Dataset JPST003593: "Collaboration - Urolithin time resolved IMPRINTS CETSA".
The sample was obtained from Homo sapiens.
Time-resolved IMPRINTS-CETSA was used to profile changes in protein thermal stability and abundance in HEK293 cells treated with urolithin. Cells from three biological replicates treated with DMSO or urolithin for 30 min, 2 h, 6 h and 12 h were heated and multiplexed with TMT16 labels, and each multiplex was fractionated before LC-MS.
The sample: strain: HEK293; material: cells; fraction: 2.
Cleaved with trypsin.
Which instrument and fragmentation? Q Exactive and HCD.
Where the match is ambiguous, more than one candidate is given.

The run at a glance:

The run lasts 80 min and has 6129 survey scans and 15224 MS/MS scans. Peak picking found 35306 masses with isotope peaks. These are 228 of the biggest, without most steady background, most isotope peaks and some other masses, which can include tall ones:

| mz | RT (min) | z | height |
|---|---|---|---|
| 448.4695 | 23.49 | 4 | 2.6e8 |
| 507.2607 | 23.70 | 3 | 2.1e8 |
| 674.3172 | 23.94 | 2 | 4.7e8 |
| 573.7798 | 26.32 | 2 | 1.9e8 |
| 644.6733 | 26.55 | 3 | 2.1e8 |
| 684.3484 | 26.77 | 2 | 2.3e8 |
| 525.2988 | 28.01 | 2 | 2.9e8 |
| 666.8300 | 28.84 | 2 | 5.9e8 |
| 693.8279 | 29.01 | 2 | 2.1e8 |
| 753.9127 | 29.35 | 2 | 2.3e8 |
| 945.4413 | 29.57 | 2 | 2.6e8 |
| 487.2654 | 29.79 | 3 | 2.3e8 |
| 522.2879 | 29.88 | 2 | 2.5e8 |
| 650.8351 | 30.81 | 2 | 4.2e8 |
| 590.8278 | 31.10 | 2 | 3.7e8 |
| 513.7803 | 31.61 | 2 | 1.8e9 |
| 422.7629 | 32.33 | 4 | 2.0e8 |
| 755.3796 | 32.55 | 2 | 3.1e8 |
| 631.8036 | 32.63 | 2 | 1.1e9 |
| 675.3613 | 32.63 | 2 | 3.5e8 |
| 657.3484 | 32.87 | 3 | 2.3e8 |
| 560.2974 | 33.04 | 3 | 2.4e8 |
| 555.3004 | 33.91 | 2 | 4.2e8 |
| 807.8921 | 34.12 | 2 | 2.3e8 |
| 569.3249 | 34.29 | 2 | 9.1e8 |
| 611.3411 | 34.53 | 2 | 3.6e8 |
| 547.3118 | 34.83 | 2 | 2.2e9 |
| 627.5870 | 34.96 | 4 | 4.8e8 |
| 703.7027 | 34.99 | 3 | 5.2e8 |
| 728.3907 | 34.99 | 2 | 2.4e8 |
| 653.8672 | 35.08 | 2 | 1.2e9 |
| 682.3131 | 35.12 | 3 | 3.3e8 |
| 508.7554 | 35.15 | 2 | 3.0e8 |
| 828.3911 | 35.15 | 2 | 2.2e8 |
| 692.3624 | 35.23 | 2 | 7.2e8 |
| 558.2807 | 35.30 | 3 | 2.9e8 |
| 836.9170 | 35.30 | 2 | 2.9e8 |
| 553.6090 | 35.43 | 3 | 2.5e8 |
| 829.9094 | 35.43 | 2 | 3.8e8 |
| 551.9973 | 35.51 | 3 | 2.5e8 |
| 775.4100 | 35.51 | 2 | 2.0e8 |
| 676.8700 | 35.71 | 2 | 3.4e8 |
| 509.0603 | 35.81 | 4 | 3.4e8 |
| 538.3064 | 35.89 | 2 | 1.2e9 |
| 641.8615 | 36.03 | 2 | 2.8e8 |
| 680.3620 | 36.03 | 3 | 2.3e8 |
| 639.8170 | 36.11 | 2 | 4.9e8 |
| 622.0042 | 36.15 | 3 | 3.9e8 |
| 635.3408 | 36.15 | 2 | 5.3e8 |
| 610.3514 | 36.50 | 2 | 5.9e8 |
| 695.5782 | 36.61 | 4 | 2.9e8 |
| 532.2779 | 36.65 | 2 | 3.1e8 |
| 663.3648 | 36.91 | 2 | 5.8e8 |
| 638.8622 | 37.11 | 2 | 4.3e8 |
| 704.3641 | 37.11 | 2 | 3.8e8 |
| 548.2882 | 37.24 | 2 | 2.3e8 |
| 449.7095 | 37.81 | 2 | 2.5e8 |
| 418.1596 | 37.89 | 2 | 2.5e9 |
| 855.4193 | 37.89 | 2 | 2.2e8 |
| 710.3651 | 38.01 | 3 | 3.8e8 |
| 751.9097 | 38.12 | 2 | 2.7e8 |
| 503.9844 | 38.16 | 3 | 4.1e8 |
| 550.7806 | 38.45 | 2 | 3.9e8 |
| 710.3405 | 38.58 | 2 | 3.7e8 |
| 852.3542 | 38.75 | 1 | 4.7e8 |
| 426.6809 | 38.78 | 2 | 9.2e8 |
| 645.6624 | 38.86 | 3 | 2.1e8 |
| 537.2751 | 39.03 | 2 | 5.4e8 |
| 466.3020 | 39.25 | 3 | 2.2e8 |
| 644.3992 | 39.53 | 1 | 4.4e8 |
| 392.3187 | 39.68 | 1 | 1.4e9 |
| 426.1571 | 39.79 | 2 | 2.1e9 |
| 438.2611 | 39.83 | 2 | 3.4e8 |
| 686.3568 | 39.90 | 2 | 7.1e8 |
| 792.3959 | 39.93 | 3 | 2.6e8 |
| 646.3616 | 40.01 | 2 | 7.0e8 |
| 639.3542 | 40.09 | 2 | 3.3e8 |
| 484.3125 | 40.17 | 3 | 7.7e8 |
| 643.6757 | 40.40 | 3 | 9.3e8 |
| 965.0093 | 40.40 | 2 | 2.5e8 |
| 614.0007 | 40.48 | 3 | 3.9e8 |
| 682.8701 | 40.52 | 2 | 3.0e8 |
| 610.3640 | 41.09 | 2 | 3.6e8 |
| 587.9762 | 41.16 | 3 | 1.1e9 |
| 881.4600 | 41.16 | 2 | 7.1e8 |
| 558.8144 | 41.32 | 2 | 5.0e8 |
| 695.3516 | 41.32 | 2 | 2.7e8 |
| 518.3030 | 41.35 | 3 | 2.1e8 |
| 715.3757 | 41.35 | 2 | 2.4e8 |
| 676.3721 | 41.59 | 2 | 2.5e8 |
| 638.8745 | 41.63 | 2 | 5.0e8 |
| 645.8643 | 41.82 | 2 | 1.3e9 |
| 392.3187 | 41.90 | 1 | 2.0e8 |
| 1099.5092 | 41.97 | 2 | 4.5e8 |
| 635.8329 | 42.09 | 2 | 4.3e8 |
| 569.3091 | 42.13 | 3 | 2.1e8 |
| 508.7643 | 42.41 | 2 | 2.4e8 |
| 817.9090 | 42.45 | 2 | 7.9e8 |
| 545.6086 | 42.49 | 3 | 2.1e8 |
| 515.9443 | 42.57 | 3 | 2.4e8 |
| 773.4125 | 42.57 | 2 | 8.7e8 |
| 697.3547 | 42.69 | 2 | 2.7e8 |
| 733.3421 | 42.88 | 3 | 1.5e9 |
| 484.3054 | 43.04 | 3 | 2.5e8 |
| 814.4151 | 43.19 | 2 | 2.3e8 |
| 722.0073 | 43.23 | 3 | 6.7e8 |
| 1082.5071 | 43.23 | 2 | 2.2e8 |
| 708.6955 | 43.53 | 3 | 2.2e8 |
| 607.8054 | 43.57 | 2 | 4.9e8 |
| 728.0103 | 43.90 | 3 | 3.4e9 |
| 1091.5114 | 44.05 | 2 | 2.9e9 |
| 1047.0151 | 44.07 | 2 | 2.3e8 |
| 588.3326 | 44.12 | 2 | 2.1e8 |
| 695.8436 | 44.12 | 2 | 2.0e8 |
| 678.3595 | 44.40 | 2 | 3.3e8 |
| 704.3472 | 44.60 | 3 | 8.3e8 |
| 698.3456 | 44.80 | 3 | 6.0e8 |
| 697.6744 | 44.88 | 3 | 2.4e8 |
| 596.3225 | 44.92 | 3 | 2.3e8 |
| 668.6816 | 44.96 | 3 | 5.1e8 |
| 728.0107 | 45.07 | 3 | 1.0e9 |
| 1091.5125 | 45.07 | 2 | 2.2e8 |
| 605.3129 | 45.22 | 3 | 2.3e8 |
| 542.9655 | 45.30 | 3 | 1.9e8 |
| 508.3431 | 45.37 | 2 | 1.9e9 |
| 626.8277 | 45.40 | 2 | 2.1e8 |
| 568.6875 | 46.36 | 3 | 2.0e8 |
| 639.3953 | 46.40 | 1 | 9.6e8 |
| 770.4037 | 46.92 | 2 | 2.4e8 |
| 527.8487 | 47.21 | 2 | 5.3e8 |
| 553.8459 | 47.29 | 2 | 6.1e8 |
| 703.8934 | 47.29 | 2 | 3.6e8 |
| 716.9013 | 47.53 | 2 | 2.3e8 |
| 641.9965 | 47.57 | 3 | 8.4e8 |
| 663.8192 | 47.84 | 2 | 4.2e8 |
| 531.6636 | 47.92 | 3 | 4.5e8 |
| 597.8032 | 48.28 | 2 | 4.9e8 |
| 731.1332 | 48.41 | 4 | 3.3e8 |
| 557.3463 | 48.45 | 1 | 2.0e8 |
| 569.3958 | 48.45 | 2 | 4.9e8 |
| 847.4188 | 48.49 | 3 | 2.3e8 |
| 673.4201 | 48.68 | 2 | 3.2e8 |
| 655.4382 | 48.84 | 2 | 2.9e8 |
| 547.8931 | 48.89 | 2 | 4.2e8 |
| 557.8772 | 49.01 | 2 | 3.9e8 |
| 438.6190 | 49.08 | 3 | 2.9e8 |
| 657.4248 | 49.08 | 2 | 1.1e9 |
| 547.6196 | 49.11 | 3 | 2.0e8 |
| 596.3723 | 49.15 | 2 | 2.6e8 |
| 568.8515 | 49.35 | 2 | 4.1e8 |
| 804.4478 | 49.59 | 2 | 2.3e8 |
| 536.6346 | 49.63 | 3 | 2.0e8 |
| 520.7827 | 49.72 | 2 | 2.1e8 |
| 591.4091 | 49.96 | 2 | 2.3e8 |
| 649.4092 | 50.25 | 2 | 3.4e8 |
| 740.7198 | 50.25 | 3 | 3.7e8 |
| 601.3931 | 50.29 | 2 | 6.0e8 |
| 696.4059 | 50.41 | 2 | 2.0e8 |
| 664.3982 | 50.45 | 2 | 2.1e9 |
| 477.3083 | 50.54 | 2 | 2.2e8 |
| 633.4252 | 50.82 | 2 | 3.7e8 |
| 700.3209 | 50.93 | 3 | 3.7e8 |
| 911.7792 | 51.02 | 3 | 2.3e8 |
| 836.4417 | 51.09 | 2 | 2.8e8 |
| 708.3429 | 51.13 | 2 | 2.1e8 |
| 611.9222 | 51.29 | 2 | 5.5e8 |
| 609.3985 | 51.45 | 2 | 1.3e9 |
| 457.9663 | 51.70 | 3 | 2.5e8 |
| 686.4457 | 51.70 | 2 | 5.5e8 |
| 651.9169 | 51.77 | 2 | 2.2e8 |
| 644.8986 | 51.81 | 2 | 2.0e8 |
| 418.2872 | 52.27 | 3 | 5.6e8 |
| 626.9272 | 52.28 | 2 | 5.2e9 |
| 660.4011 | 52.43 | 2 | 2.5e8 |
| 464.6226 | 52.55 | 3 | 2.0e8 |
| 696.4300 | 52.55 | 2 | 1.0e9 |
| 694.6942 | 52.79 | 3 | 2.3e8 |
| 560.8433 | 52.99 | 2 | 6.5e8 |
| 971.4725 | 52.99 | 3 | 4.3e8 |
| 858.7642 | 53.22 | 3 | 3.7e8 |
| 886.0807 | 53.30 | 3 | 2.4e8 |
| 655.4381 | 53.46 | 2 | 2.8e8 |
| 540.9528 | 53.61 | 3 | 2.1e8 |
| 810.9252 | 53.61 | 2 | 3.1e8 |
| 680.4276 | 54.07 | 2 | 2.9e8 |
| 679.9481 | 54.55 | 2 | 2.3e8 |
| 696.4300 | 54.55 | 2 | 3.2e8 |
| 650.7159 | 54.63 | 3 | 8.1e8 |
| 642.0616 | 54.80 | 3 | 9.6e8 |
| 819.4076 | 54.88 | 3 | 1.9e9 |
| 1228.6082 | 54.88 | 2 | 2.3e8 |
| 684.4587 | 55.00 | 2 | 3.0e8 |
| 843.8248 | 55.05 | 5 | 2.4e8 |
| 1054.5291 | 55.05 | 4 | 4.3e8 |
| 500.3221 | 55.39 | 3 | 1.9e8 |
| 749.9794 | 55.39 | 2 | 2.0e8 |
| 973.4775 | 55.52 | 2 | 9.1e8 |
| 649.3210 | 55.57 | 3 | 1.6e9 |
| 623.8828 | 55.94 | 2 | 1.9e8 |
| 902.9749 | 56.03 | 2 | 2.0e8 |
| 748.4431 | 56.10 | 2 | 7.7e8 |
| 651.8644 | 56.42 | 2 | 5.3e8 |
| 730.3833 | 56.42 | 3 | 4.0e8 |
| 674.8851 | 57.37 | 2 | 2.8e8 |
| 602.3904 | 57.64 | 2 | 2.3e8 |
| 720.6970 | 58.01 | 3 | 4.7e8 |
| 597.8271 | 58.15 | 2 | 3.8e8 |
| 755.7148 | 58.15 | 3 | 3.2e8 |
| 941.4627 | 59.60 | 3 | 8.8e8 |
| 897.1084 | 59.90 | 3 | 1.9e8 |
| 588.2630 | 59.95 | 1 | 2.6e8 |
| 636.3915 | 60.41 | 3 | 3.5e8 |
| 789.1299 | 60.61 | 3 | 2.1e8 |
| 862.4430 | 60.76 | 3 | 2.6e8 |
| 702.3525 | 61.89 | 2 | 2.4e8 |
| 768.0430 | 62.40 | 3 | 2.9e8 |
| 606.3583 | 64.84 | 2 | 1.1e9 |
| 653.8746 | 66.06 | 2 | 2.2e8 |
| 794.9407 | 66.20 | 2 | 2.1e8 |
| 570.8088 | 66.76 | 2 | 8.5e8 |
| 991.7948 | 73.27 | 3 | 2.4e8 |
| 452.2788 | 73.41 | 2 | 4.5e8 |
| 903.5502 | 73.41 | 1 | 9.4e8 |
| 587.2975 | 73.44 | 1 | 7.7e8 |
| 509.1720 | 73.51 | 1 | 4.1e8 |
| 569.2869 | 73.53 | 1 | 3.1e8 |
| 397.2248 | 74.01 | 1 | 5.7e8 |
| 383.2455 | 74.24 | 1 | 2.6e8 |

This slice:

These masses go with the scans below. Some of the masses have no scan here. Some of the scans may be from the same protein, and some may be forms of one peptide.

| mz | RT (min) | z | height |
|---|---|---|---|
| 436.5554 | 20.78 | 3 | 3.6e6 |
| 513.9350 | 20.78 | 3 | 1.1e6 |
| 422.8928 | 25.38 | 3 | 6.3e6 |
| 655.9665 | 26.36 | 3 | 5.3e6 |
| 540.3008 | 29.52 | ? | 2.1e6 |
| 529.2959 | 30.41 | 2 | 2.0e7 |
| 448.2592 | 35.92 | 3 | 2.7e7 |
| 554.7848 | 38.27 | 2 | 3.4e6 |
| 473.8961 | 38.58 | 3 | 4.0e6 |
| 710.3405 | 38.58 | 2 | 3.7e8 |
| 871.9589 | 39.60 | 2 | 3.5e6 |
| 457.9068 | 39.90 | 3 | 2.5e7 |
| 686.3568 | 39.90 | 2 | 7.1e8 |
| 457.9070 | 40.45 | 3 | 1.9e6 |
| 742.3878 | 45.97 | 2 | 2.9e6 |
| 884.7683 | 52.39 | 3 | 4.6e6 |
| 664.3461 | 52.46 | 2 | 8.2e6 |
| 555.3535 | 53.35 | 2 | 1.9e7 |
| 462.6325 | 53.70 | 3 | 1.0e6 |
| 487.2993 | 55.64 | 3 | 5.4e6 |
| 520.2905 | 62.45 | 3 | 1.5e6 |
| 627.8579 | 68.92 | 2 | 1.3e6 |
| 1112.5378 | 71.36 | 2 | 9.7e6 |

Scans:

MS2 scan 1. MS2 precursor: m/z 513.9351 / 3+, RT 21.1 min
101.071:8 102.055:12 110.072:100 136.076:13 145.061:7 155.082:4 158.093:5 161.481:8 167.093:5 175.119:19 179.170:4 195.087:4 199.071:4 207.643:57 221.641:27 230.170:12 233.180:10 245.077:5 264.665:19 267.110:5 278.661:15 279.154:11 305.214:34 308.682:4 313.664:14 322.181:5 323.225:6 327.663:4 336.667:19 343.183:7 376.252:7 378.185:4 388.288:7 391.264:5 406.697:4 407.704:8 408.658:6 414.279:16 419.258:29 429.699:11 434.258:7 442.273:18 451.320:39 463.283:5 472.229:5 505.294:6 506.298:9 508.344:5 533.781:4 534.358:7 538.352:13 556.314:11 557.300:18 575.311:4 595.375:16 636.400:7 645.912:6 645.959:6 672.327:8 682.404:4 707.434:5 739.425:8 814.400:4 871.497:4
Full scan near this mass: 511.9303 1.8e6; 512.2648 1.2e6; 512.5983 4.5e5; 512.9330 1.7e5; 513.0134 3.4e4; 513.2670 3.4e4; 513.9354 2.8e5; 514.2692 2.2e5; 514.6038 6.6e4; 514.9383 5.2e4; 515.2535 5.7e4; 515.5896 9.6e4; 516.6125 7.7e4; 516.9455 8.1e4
What each peak is: 451.320 -> y1 | 538.352 -> y2 | 595.375 -> y3 | 682.404 -> y4 | 739.425 -> y5 | 442.273 -> b1 | 221.641 -> b1++ | 557.300 -> b2 | 279.154 -> b2++ | 672.327 -> b3 | 336.667 -> b3++ | 429.699 -> b5++ | 327.663 -> b3-H2O++ | 414.279 -> a1 | 145.061 -> internal GS | 245.077 -> internal N(+0.98)E | 102.055 -> immonium E | 110.072 -> immonium H | 305.214 -> intact tag
Rank 1: (+304.21)-HDN(+0.98)EGSGSK(+304.21) 0.99
Protein: X-ray repair cross-complementing protein 6 (XRCC6, P12956)

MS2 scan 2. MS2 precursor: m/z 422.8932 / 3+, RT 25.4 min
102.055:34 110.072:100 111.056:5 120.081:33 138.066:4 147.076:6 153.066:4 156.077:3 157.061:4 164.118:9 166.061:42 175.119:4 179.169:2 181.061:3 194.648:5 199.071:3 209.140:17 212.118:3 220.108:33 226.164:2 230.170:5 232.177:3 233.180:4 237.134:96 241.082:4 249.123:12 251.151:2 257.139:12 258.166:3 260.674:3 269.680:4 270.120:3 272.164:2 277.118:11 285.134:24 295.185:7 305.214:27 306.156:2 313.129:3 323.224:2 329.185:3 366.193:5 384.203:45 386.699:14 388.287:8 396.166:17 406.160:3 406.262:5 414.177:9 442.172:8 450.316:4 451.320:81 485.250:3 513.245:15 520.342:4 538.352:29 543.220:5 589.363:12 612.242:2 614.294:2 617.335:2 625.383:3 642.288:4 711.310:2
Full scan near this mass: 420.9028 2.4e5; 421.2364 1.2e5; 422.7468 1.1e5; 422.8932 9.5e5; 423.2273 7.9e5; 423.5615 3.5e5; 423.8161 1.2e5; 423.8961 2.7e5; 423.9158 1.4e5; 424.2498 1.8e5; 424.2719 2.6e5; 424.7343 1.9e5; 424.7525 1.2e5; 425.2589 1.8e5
What each peak is: 451.320 -> y1 | 226.164 -> y1++ | 538.352 -> y2 | 269.680 -> y2++ | 625.383 -> y3 | 237.134 -> b2 | 384.203 -> b3 | 513.245 -> b4 | 642.288 -> b5 | 520.342 -> y2-H2O | 260.674 -> y2-H2O++ | 366.193 -> b3-H2O | 711.310 -> b6-H2O | 209.140 -> a2 | 485.250 -> a4 | 614.294 -> a5 | 249.123 -> internal FE-CO | 257.139 -> internal HF-CO | 277.118 -> internal FE | 285.134 -> internal HF | 396.166 -> internal HFE-H2O | 406.160 -> internal FEE | 414.177 -> internal HFE | 543.220 -> internal HFEE | 102.055 -> immonium E | 110.072 -> immonium H | 120.081 -> immonium F | 305.214 -> intact tag
Rank 1: VHFEESSK(+304.21) 0.99
Protein: X-ray repair cross-complementing protein 6 (XRCC6, P12956)

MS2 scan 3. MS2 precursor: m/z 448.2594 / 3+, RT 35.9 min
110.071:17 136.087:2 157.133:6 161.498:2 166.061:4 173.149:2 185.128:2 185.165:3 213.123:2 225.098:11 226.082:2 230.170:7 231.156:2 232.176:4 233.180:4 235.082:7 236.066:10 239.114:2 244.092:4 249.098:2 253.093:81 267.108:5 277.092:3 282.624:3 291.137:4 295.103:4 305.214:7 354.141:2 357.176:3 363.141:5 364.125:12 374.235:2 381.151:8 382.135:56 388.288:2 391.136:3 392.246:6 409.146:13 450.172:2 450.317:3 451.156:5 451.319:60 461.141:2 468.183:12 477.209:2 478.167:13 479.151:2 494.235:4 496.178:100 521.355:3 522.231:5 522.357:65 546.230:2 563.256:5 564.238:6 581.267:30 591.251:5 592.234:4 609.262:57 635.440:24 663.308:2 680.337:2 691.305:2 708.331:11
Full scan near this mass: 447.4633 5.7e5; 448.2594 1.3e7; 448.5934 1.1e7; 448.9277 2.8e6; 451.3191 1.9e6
What each peak is: 451.319 -> y1 | 522.357 -> y2 | 635.440 -> y3 | 253.093 -> b2 | 382.135 -> b3 | 496.178 -> b4 | 609.262 -> b5 | 708.331 -> b6 | 235.082 -> b2-H2O | 364.125 -> b3-H2O | 478.167 -> b4-H2O | 479.151 -> b4-NH3 | 591.251 -> b5-H2O | 592.234 -> b5-NH3 | 691.305 -> b6-NH3 | 225.098 -> a2 | 354.141 -> a3 | 468.183 -> a4 | 581.267 -> a5 | 680.337 -> a6 | 157.133 -> internal IA-CO | 185.128 -> internal IA | 226.082 -> internal EN-H2O | 239.114 -> internal HE-CO | 244.092 -> internal EN | 249.098 -> internal HE-H2O | 267.108 -> internal HE | 357.176 -> internal ENI | 363.141 -> internal HEN-H2O | 381.151 -> internal HEN | 494.235 -> internal HENI | 110.071 -> immonium H | 305.214 -> intact tag
Rank 1: DHENIVIAK(+304.21) 0.99
Protein: Protein disulfide-isomerase (P4HB, P07237)

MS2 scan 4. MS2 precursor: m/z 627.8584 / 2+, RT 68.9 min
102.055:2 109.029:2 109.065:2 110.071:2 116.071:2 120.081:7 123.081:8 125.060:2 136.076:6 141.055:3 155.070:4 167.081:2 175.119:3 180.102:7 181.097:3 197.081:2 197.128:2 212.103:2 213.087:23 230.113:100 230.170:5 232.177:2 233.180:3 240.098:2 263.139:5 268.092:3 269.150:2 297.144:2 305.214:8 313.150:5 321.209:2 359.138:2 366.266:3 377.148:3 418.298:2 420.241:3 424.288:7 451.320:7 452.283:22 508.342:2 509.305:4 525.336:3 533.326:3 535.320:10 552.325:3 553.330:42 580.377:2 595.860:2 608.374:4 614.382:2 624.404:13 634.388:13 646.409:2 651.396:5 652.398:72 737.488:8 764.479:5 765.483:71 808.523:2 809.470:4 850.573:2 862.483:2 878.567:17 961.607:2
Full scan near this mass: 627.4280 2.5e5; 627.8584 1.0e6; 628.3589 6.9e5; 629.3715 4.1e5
What each peak is: 230.113 -> y2 | 377.148 -> y3 | 452.283 -> b1 | 553.330 -> b2 | 652.398 -> b3 | 765.483 -> b4 | 878.567 -> b5 | 212.103 -> y2-H2O | 213.087 -> y2-NH3 | 313.150 -> y3-CH4SO | 359.138 -> y3-H2O | 535.320 -> b2-H2O | 634.388 -> b3-H2O | 961.607 -> b6-CH4SO | 424.288 -> a1 | 525.336 -> a2 | 624.404 -> a3 | 737.488 -> a4 | 850.573 -> a5 | 595.860 -> prec-CH4SO++ | 120.081 -> immonium F | 305.214 -> intact tag
Rank 1: (+304.21)-FTVLLM(+15.99)PN 0.99
Protein: Proliferation-associated protein 2G4 (PA2G4, Q9UQ80)

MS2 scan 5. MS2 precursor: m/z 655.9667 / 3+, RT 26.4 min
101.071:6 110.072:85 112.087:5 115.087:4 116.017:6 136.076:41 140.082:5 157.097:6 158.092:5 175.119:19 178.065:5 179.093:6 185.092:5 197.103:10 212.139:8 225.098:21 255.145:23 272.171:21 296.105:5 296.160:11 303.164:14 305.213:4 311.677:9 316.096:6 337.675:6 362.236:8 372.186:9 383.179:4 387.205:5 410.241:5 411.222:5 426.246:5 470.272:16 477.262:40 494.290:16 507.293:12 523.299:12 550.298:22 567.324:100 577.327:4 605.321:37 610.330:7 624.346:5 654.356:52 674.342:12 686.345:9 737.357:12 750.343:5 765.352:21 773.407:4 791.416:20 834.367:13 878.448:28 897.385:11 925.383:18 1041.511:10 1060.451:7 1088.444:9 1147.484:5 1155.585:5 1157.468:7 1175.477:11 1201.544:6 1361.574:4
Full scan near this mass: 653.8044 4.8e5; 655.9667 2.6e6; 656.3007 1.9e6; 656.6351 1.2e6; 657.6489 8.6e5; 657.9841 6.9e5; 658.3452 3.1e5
What each peak is: 175.119 -> y1 | 272.171 -> y2 | 470.272 -> y4 | 567.324 -> y5 | 654.356 -> y6 | 791.416 -> y7 | 878.448 -> y8 | 1041.511 -> y9 | 1201.544 -> y10 | 1361.574 -> y11 | 362.236 -> b1 | 477.262 -> b2 | 605.321 -> b3 | 765.352 -> b4 | 925.383 -> b5 | 1088.444 -> b6 | 1175.477 -> b7 | 158.092 -> y1-NH3 | 255.145 -> y2-NH3 | 550.298 -> y5-NH3 | 773.407 -> y7-H2O | 387.205 -> y7-H2O++ | 1157.468 -> b7-H2O | 577.327 -> a3 | 737.357 -> a4 | 897.385 -> a5 | 1060.451 -> a6 | 1147.484 -> a7 | 157.097 -> internal SP-CO | 185.092 -> internal SP | 197.103 -> internal SH-CO | 225.098 -> internal SH | 296.160 -> internal PPT | 101.071 -> immonium Q | 110.072 -> immonium H | 112.087 -> immonium R-NH3 | 136.076 -> immonium Y | 305.213 -> intact tag
Rank 1: (+304.21)-GDQC(+57.02)C(+57.02)YSHSPPTPR 0.99
Protein: tRNA (guanine(26)-N(2))-dimethyltransferase (TRMT1, Q9NXH9)

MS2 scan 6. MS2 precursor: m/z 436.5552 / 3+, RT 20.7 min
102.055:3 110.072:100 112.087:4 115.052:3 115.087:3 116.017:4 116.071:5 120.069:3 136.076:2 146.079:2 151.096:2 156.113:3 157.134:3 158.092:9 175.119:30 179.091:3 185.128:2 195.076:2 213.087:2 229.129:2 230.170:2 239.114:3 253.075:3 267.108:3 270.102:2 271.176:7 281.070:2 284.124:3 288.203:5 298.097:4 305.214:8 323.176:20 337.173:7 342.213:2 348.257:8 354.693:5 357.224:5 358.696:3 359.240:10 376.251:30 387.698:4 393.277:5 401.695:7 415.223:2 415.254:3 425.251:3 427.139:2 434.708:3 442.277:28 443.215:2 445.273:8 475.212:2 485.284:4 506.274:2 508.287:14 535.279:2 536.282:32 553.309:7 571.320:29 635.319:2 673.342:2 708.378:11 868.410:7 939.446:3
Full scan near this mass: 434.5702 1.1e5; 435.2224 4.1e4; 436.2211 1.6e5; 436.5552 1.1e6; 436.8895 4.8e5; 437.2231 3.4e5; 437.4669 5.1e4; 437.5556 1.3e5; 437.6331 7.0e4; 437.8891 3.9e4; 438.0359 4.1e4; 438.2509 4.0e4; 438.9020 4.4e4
What each peak is: 175.119 -> y1 | 288.203 -> y2 | 359.240 -> y3 | 506.274 -> y4 | 635.319 -> y5 | 376.251 -> b1 | 536.282 -> b2 | 673.342 -> b3 | 337.173 -> b3++ | 401.695 -> b4++ | 475.212 -> b5++ | 158.092 -> y1-NH3 | 271.176 -> y2-NH3 | 342.213 -> y3-NH3 | 442.277 -> y4-CH4SO | 571.320 -> y5-CH4SO | 708.378 -> y6-CH4SO | 868.410 -> y7-CH4SO | 348.257 -> a1 | 508.287 -> a2 | 415.223 -> prec-CH4SO+++ | 157.134 -> internal AL-CO | 185.128 -> internal AL | 239.114 -> internal HE-CO | 267.108 -> internal HE | 270.102 -> internal C(+57.02)H-CO | 298.097 -> internal C(+57.02)H | 427.139 -> internal C(+57.02)HE | 102.055 -> immonium E | 110.072 -> immonium H | 112.087 -> immonium R-NH3 | 305.214 -> intact tag
Rank 1: (+304.21)-AC(+57.02)HEM(+15.99)ALR 0.99
Protein: tRNA (guanine(26)-N(2))-dimethyltransferase (TRMT1, Q9NXH9)

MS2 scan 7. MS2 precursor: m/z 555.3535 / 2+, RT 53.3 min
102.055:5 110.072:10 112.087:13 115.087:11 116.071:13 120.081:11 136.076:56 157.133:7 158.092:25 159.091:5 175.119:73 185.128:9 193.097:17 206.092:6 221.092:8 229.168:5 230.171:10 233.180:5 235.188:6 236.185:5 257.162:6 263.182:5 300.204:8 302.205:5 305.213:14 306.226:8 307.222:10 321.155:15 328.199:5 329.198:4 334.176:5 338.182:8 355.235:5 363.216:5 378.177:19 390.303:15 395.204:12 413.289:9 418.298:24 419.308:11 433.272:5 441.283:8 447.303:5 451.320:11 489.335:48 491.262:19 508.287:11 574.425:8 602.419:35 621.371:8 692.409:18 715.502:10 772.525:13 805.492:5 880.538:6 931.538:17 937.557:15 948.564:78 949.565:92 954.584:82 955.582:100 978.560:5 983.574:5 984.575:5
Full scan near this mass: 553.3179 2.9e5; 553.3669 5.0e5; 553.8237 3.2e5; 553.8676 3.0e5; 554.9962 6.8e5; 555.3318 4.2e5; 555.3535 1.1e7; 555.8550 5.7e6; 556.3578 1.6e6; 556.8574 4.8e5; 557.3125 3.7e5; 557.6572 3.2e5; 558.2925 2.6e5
What each peak is: 175.119 -> y1 | 338.182 -> y2 | 395.204 -> y3 | 508.287 -> y4 | 621.371 -> y5 | 692.409 -> y6 | 418.298 -> b1 | 489.335 -> b2 | 602.419 -> b3 | 715.502 -> b4 | 772.525 -> b5 | 158.092 -> y1-NH3 | 321.155 -> y2-NH3 | 378.177 -> y3-NH3 | 491.262 -> y4-NH3 | 390.303 -> a1 | 574.425 -> a3 | 334.176 -> internal LGY | 355.235 -> internal AILG | 112.087 -> immonium R-NH3 | 136.076 -> immonium Y | 305.213 -> intact tag
Rank 1: (+304.21)-IAILGYR 0.99
Protein: GTP-binding protein Rheb (RHEB, Q15382)

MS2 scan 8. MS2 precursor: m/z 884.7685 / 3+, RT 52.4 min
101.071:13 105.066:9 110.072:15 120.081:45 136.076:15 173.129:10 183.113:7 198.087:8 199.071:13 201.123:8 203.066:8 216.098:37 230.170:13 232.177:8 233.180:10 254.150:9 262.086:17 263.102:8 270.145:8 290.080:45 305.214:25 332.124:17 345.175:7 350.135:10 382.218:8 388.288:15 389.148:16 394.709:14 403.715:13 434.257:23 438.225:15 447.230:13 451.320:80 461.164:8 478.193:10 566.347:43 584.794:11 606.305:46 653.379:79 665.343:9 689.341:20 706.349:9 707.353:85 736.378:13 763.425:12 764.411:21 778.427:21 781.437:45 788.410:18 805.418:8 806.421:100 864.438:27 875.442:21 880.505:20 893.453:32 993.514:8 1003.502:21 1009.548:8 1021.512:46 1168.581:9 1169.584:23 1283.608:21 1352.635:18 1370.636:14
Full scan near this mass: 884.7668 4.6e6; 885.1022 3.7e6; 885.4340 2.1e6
What each peak is: 451.320 -> y1 | 566.347 -> y2 | 653.379 -> y3 | 781.437 -> y4 | 880.505 -> y5 | 1009.548 -> y6 | 1169.584 -> y7 | 434.257 -> b1 | 606.305 -> b3 | 707.353 -> b4 | 806.421 -> b5 | 893.453 -> b6 | 1021.512 -> b7 | 1168.581 -> b8 | 1283.608 -> b9 | 1370.636 -> b10 | 763.425 -> y4-H2O | 764.411 -> y4-NH3 | 382.218 -> y4-H2O++ | 689.341 -> b4-H2O | 788.410 -> b5-H2O | 875.442 -> b6-H2O | 1003.502 -> b7-H2O | 1352.635 -> b10-H2O | 778.427 -> a5 | 993.514 -> a7 | 173.129 -> internal TV-CO | 183.113 -> internal TV-H2O | 198.087 -> internal SQ-H2O | 201.123 -> internal TV | 203.066 -> internal DS | 216.098 -> internal SQ | 262.086 -> internal C(+57.02)E-CO | 263.102 -> internal FD | 290.080 -> internal C(+57.02)E | 332.124 -> internal FDS-H2O | 350.135 -> internal FDS | 389.148 -> internal C(+57.02)EV | 478.193 -> internal SQFD | 101.071 -> immonium Q | 120.081 -> immonium F | 305.214 -> intact tag
Rank 1: (+304.21)-EGDTVSQFDSIC(+57.02)EVQSDK(+304.21) 0.99
Protein: Lipoamide acyltransferase component of branched-chain alpha-keto acid dehydrogenase complex, mitochondrial (DBT, P11182)

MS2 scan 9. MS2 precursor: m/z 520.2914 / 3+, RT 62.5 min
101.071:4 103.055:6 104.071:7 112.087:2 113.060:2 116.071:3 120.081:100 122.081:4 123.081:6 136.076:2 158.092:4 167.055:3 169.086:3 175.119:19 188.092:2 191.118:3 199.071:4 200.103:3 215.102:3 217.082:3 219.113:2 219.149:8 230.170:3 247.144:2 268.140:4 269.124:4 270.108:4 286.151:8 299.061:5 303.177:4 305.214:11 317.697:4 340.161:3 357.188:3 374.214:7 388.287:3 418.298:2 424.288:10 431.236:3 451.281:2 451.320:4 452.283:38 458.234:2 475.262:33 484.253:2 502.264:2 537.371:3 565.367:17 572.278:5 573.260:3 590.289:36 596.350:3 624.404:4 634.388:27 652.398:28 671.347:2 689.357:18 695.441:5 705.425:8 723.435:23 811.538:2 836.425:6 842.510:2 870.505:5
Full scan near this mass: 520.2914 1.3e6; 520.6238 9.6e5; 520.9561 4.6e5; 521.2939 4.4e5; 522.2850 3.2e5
What each peak is: 175.119 -> y1 | 303.177 -> y2 | 374.214 -> y3 | 475.262 -> y4 | 590.289 -> y5 | 689.357 -> y6 | 836.425 -> y7 | 452.283 -> b1 | 565.367 -> b2 | 652.398 -> b3 | 723.435 -> b4 | 870.505 -> b5 | 158.092 -> y1-NH3 | 286.151 -> y2-NH3 | 357.188 -> y3-NH3 | 458.234 -> y4-NH3 | 572.278 -> y5-H2O | 573.260 -> y5-NH3 | 671.347 -> y6-H2O | 634.388 -> b3-H2O | 705.425 -> b4-H2O | 424.288 -> a1 | 537.371 -> a2 | 624.404 -> a3 | 695.441 -> a4 | 842.510 -> a5 | 191.118 -> internal AF-CO | 199.071 -> internal DT-H2O | 200.103 -> internal AQ | 215.102 -> internal VD | 217.082 -> internal DT | 219.113 -> internal AF | 219.149 -> internal FV-CO | 247.144 -> internal FV | 101.071 -> immonium Q | 112.087 -> immonium R-NH3 | 120.081 -> immonium F | 305.214 -> intact tag
Rank 1: (+304.21)-FLSAFVDTAQR 0.99
Protein: Bleomycin hydrolase (BLMH, Q13867)

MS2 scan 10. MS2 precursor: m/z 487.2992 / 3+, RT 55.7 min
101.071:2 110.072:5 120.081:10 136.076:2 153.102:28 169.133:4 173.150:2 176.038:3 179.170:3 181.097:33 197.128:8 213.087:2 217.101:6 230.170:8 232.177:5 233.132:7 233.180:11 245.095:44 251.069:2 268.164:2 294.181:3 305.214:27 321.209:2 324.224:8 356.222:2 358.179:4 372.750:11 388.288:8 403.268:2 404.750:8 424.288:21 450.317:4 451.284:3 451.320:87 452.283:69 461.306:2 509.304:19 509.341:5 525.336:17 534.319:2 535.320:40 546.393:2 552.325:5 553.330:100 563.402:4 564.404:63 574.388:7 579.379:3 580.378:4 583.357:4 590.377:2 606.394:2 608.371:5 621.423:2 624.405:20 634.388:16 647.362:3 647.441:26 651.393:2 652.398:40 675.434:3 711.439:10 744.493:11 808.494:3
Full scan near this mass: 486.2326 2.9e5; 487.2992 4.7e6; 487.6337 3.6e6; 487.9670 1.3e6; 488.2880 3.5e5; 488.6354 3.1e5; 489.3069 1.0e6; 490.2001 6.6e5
What each peak is: 451.320 -> y1 | 564.404 -> y2 | 711.439 -> y3 | 356.222 -> y3++ | 808.494 -> y4 | 404.750 -> y4++ | 452.283 -> b1 | 553.330 -> b2 | 652.398 -> b3 | 546.393 -> y2-H2O | 647.441 -> y3-CH4SO | 324.224 -> y3-CH4SO++ | 744.493 -> y4-CH4SO | 372.750 -> y4-CH4SO++ | 535.320 -> b2-H2O | 634.388 -> b3-H2O | 424.288 -> a1 | 525.336 -> a2 | 624.405 -> a3 | 169.133 -> internal VP-CO | 197.128 -> internal VP | 217.101 -> internal PM(+15.99)-CO | 245.095 -> internal PM(+15.99) | 358.179 -> internal PM(+15.99)L | 120.081 -> immonium F | 305.214 -> intact tag
Rank 1: (+304.21)-FTVPM(+15.99)LK(+304.21) 0.99
Protein: X-ray repair cross-complementing protein 6 (XRCC6, P12956)

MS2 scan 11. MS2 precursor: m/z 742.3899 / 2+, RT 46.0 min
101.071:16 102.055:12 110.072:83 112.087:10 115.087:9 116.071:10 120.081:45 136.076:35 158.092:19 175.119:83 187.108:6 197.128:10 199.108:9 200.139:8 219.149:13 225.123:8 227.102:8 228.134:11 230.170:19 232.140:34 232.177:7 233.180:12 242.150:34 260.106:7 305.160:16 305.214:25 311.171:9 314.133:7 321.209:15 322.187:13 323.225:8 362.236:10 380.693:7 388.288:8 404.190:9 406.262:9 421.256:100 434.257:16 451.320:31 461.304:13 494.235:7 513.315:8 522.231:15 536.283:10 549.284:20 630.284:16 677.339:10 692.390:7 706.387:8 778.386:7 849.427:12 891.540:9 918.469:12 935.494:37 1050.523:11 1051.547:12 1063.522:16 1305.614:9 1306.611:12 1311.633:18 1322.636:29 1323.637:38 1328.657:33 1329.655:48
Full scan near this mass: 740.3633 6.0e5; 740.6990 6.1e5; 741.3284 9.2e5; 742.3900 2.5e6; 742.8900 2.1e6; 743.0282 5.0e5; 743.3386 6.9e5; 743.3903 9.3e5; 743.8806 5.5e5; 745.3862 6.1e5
What each peak is: 175.119 -> y1 | 322.187 -> y2 | 421.256 -> y3 | 536.283 -> y4 | 706.387 -> y6 | 935.494 -> y8 | 1050.523 -> y9 | 434.257 -> b1 | 549.284 -> b2 | 677.339 -> b3 | 778.386 -> b4 | 849.427 -> b5 | 1063.522 -> b7 | 158.092 -> y1-NH3 | 305.160 -> y2-NH3 | 918.469 -> y8-NH3 | 406.262 -> a1 | 101.071 -> immonium Q | 102.055 -> immonium E | 112.087 -> immonium R-NH3 | 120.081 -> immonium F | 305.214 -> intact tag
Rank 1: (+304.21)-EN(+0.98)QTAVDVFR 0.99
Protein: GTP-binding protein Rheb (RHEB, Q15382)

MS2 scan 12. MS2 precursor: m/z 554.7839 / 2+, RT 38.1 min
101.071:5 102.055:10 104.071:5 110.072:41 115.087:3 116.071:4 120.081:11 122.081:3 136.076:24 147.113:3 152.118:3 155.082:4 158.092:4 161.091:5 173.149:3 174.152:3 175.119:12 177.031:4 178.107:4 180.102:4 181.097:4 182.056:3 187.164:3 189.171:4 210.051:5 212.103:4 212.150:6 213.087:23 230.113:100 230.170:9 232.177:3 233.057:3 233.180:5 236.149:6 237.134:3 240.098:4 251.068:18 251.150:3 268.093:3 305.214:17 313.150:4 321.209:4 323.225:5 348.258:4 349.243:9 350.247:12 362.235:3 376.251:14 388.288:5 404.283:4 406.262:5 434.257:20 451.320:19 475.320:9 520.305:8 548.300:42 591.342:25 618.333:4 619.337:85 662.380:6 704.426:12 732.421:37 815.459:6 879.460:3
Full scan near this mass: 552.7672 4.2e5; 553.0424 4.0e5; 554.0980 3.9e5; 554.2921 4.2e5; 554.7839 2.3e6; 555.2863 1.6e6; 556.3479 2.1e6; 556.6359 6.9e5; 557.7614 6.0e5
What each peak is: 230.113 -> y2 | 434.257 -> b1 | 548.300 -> b2 | 619.337 -> b3 | 732.421 -> b4 | 879.460 -> b5 | 212.103 -> y2-H2O | 213.087 -> y2-NH3 | 313.150 -> y3-CH4SO | 815.459 -> b5-CH4SO | 406.262 -> a1 | 520.305 -> a2 | 591.342 -> a3 | 704.426 -> a4 | 102.055 -> immonium E | 305.214 -> intact tag
Rank 1: (+304.21)-ENALM(+15.99)PN 0.95
Protein: Fumarylacetoacetase (FAH, P16930)

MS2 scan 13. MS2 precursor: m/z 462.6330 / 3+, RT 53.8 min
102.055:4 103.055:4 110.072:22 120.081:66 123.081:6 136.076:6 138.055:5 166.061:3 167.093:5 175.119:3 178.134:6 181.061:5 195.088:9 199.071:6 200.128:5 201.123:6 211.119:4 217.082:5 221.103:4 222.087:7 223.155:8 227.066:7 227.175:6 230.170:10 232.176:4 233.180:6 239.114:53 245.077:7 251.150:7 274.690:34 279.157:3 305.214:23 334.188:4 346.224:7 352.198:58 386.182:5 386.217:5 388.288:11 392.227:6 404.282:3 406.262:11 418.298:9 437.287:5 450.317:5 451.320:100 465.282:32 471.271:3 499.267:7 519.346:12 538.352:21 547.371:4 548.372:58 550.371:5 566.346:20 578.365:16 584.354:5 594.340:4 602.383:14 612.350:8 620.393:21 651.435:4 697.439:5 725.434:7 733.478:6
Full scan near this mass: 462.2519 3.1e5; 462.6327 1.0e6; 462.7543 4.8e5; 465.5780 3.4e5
What each peak is: 451.320 -> y1 | 548.372 -> y2 | 274.690 -> y2++ | 239.114 -> b2 | 352.198 -> b3 | 465.282 -> b4 | 578.365 -> b5 | 725.434 -> b6 | 221.103 -> b2-H2O | 334.188 -> b3-H2O | 211.119 -> a2 | 437.287 -> a4 | 550.371 -> a5 | 697.439 -> a6 | 223.155 -> internal HI-CO | 227.175 -> internal IL | 251.150 -> internal HI | 110.072 -> immonium H | 120.081 -> immonium F | 305.214 -> intact tag
Rank 1: THILLFLPK(+304.21) 0.99
Protein: Protein disulfide-isomerase (P4HB, P07237)

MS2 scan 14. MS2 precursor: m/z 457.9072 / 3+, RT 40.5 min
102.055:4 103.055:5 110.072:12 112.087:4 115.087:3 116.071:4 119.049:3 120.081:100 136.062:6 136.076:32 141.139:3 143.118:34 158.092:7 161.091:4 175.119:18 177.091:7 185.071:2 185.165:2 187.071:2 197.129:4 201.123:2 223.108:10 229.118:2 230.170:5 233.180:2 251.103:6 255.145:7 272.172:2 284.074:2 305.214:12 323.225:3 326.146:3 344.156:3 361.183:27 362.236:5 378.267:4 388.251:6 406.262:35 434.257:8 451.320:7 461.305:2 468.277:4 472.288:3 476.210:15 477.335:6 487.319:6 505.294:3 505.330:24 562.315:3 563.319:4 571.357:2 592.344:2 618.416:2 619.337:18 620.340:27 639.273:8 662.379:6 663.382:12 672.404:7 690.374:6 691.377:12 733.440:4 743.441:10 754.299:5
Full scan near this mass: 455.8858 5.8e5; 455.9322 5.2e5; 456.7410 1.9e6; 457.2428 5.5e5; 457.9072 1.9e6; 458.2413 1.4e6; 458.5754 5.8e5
What each peak is: 175.119 -> y1 | 361.183 -> y3 | 476.210 -> y4 | 639.273 -> y5 | 754.299 -> y6 | 406.262 -> b1 | 505.330 -> b2 | 618.416 -> b3 | 733.440 -> b4 | 158.092 -> y1-NH3 | 344.156 -> y3-NH3 | 487.319 -> b2-H2O | 378.267 -> a1 | 477.335 -> a2 | 102.055 -> immonium E | 112.087 -> immonium R-NH3 | 136.076 -> immonium Y | 305.214 -> intact tag
Rank 1: (+304.21)-TVIDYN(+0.98)GER 0.99
Protein: Protein disulfide-isomerase (P4HB, P07237)

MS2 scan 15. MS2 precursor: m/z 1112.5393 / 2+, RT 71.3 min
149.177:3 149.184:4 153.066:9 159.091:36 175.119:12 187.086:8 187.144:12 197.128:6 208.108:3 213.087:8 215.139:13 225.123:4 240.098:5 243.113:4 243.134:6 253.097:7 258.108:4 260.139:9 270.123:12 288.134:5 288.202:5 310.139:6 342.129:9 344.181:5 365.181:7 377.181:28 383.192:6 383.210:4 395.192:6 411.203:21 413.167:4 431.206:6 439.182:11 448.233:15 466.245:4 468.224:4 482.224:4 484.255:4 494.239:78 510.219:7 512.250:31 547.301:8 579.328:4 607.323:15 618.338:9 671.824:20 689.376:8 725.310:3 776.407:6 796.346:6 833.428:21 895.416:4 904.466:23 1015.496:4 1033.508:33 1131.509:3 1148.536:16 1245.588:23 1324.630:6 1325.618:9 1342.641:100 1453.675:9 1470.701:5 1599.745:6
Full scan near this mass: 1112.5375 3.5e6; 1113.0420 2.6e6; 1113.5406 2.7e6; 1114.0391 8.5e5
What each peak is: no ion series assigned
Rank 1: none found

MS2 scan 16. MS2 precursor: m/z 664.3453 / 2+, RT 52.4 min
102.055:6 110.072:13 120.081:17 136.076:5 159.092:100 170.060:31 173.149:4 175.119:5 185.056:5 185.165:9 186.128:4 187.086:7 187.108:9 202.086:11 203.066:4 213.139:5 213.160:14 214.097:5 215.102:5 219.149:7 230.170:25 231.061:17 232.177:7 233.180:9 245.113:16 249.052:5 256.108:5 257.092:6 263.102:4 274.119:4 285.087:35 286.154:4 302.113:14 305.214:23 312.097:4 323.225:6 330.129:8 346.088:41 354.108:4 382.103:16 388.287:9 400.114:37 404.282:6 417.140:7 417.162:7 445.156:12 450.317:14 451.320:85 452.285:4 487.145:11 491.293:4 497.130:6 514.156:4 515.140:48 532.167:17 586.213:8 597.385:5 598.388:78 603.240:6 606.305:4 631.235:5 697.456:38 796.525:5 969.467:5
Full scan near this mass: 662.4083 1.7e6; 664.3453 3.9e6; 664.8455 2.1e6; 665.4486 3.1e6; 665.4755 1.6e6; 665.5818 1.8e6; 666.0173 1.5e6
What each peak is: 451.320 -> y1 | 598.388 -> y2 | 697.456 -> y3 | 796.525 -> y4 | 302.113 -> b2 | 417.140 -> b3 | 532.167 -> b4 | 631.235 -> b5 | 514.156 -> b4-H2O | 274.119 -> a2 | 603.240 -> a5 | 330.129 -> internal DDV | 346.088 -> internal DDD | 445.156 -> internal DDDV | 120.081 -> immonium F | 159.092 -> immonium W | 305.214 -> intact tag
Rank 1: WDDDVVFK(+304.21) 0.99
Protein: Spliceosome-associated protein CWC15 homolog (CWC15, Q9P013)

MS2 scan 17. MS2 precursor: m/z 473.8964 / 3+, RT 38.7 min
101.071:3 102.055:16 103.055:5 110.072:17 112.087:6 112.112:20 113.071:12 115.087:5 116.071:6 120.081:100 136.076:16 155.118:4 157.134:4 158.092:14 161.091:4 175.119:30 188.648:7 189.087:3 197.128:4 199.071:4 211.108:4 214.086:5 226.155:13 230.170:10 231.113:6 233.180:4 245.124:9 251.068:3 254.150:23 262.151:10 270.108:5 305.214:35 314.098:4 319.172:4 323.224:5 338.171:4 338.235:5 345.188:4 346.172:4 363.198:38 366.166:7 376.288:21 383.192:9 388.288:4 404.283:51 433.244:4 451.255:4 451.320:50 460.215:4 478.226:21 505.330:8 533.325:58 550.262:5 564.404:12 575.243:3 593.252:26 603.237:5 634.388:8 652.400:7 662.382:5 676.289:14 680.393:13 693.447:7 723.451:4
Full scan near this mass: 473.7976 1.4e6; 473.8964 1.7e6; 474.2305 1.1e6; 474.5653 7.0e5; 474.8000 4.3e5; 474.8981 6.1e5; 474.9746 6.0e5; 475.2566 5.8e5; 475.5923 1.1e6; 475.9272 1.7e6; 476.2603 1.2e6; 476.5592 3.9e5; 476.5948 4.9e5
What each peak is: 175.119 -> y1 | 262.151 -> y2 | 363.198 -> y3 | 478.226 -> y4 | 593.252 -> y5 | 404.283 -> b1 | 533.325 -> b2 | 680.393 -> b3 | 158.092 -> y1-NH3 | 245.124 -> y2-NH3 | 345.188 -> y3-H2O | 346.172 -> y3-NH3 | 460.215 -> y4-H2O | 575.243 -> y5-H2O | 676.289 -> y6-CH4SO | 662.382 -> b3-H2O | 376.288 -> a1 | 505.330 -> a2 | 652.400 -> a3 | 161.091 -> internal TS-CO | 189.087 -> internal TS | 102.055 -> immonium E | 112.087 -> immonium R-NH3 | 120.081 -> immonium F | 305.214 -> intact tag
Rank 1: (+304.21)-VEFM(+15.99)DDTSR 0.99
Protein: Small ribosomal subunit protein eS28 (RPS28, P62857)

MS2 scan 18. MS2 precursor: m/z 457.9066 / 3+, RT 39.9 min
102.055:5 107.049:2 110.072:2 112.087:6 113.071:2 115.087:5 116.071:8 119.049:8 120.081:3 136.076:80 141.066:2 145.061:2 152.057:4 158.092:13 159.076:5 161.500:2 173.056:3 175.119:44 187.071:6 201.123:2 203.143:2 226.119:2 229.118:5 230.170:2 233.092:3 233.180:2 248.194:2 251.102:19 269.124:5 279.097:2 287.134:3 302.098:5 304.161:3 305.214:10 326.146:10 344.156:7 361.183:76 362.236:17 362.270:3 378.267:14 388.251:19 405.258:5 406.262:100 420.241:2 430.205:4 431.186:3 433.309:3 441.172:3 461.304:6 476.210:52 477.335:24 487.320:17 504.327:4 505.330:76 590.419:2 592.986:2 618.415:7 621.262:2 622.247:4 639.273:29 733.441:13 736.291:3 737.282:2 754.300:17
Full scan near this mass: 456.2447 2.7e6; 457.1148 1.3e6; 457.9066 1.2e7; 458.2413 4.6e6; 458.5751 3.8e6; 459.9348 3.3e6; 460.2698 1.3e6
Same precursor as scan 14. Shared peaks include scan 14's b2, b3, b4, y1, y3, y4, y5 and y6.
What each peak is: 175.119 -> y1 | 304.161 -> y2 | 361.183 -> y3 | 476.210 -> y4 | 639.273 -> y5 | 754.300 -> y6 | 406.262 -> b1 | 505.330 -> b2 | 618.415 -> b3 | 733.441 -> b4 | 158.092 -> y1-NH3 | 287.134 -> y2-NH3 | 344.156 -> y3-NH3 | 621.262 -> y5-H2O | 622.247 -> y5-NH3 | 736.291 -> y6-H2O | 487.320 -> b2-H2O | 378.267 -> a1 | 477.335 -> a2 | 590.419 -> a3 | 145.061 -> internal N(+0.98)G-CO | 159.076 -> internal GE-CO | 173.056 -> internal N(+0.98)G | 187.071 -> internal GE | 201.123 -> internal ID-CO | 229.118 -> internal ID | 251.102 -> internal DY-CO | 279.097 -> internal DY | 302.098 -> internal N(+0.98)GE | 102.055 -> immonium E | 112.087 -> immonium R-NH3 | 136.076 -> immonium Y | 305.214 -> intact tag
Rank 1: (+304.21)-TVIDYN(+0.98)GER 0.99
Protein: Protein disulfide-isomerase (P4HB, P07237)

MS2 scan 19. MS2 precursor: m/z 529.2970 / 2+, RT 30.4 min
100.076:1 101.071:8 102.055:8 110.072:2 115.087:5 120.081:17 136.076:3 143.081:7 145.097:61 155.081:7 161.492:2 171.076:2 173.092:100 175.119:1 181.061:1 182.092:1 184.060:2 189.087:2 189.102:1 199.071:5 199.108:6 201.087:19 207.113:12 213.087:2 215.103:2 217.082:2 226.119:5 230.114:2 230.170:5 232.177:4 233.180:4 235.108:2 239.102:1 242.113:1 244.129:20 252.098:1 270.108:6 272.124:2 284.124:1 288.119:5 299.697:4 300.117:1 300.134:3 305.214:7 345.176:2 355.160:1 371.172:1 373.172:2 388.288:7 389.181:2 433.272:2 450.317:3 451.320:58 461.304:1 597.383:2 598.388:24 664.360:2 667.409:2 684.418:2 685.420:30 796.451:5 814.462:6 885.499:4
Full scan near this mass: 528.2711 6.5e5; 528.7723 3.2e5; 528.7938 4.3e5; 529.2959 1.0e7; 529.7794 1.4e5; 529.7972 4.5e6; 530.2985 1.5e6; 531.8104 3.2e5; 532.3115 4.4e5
What each peak is: 451.320 -> y1 | 598.388 -> y2 | 685.420 -> y3 | 814.462 -> y4 | 885.499 -> y5 | 173.092 -> b2 | 244.129 -> b3 | 373.172 -> b4 | 667.409 -> y3-H2O | 796.451 -> y4-H2O | 155.081 -> b2-H2O | 226.119 -> b3-H2O | 355.160 -> b4-H2O | 145.097 -> a2 | 345.176 -> a4 | 115.087 -> internal AA-CO | 143.081 -> internal AA | 189.087 -> internal ES-CO | 199.071 -> internal ES-H2O | 201.087 -> internal AE | 207.113 -> internal SF-CO | 217.082 -> internal ES | 235.108 -> internal SF | 270.108 -> internal AES-H2O | 272.124 -> internal AAE | 288.119 -> internal AES | 102.055 -> immonium E | 120.081 -> immonium F | 305.214 -> intact tag
Rank 1: TAAESFK(+304.21) 0.98
Protein: Protein disulfide-isomerase (P4HB, P07237)

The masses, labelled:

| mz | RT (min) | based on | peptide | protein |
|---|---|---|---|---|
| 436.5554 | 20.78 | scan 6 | (+304.21)-AC(+57.02)HEM(+15.99)ALR | TRMT1 |
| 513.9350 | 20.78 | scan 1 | (+304.21)-HDN(+0.98)EGSGSK(+304.21) | XRCC6 |
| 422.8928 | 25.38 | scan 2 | VHFEESSK(+304.21) | XRCC6 |
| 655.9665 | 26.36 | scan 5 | (+304.21)-GDQC(+57.02)C(+57.02)YSHSPPTPR | TRMT1 |
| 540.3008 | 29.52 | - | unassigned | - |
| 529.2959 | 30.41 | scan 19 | TAAESFK(+304.21) | P4HB |
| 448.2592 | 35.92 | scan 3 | DHENIVIAK(+304.21) | P4HB |
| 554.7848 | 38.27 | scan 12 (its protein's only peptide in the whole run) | (+304.21)-ENALM(+15.99)PN | FAH (rests on one peptide) |
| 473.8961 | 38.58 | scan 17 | (+304.21)-VEFM(+15.99)DDTSR | RPS28 |
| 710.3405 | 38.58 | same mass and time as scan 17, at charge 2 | (+304.21)-VEFM(+15.99)DDTSR | RPS28 |
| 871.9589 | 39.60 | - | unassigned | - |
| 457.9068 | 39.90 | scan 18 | (+304.21)-TVIDYN(+0.98)GER | P4HB |
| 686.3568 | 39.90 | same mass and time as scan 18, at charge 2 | (+304.21)-TVIDYN(+0.98)GER | P4HB |
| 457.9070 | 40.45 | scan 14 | (+304.21)-TVIDYN(+0.98)GER | P4HB |
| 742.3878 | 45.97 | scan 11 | (+304.21)-EN(+0.98)QTAVDVFR | RHEB |
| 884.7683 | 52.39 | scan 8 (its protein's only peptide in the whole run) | (+304.21)-EGDTVSQFDSIC(+57.02)EVQSDK(+304.21) | DBT (rests on one peptide) |
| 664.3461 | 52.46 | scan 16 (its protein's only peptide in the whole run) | WDDDVVFK(+304.21) | CWC15 (rests on one peptide) |
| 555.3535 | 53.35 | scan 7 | (+304.21)-IAILGYR | RHEB |
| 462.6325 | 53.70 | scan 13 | THILLFLPK(+304.21) | P4HB |
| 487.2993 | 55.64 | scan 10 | (+304.21)-FTVPM(+15.99)LK(+304.21) | XRCC6 |
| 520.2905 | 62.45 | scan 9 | (+304.21)-FLSAFVDTAQR | BLMH |
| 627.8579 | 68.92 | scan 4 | (+304.21)-FTVLLM(+15.99)PN | PA2G4 |
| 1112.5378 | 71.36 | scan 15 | unassigned | - |

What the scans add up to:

- Scans 1, 2 and 10: 3 peptides of X-ray repair cross-complementing protein 6 (XRCC6, P12956). These scans cover residues 231-238, 545-553 and 576-582 of its 609 residues.
- Scans 3, 13, 14, 18 and 19: 4 peptides of Protein disulfide-isomerase (P4HB, P07237). These scans cover residues 255-263, 277-283, 416-424 and 453-461 of its 508 residues.
- Scans 5 and 6: 2 peptides of tRNA (guanine(26)-N(2))-dimethyltransferase (TRMT1, Q9NXH9). These scans cover residues 286-293 and 617-630 of its 659 residues.
- Scans 7 and 11: 2 peptides of GTP-binding protein Rheb (RHEB, Q15382). These scans cover residues 9-15 and 152-161 of its 184 residues.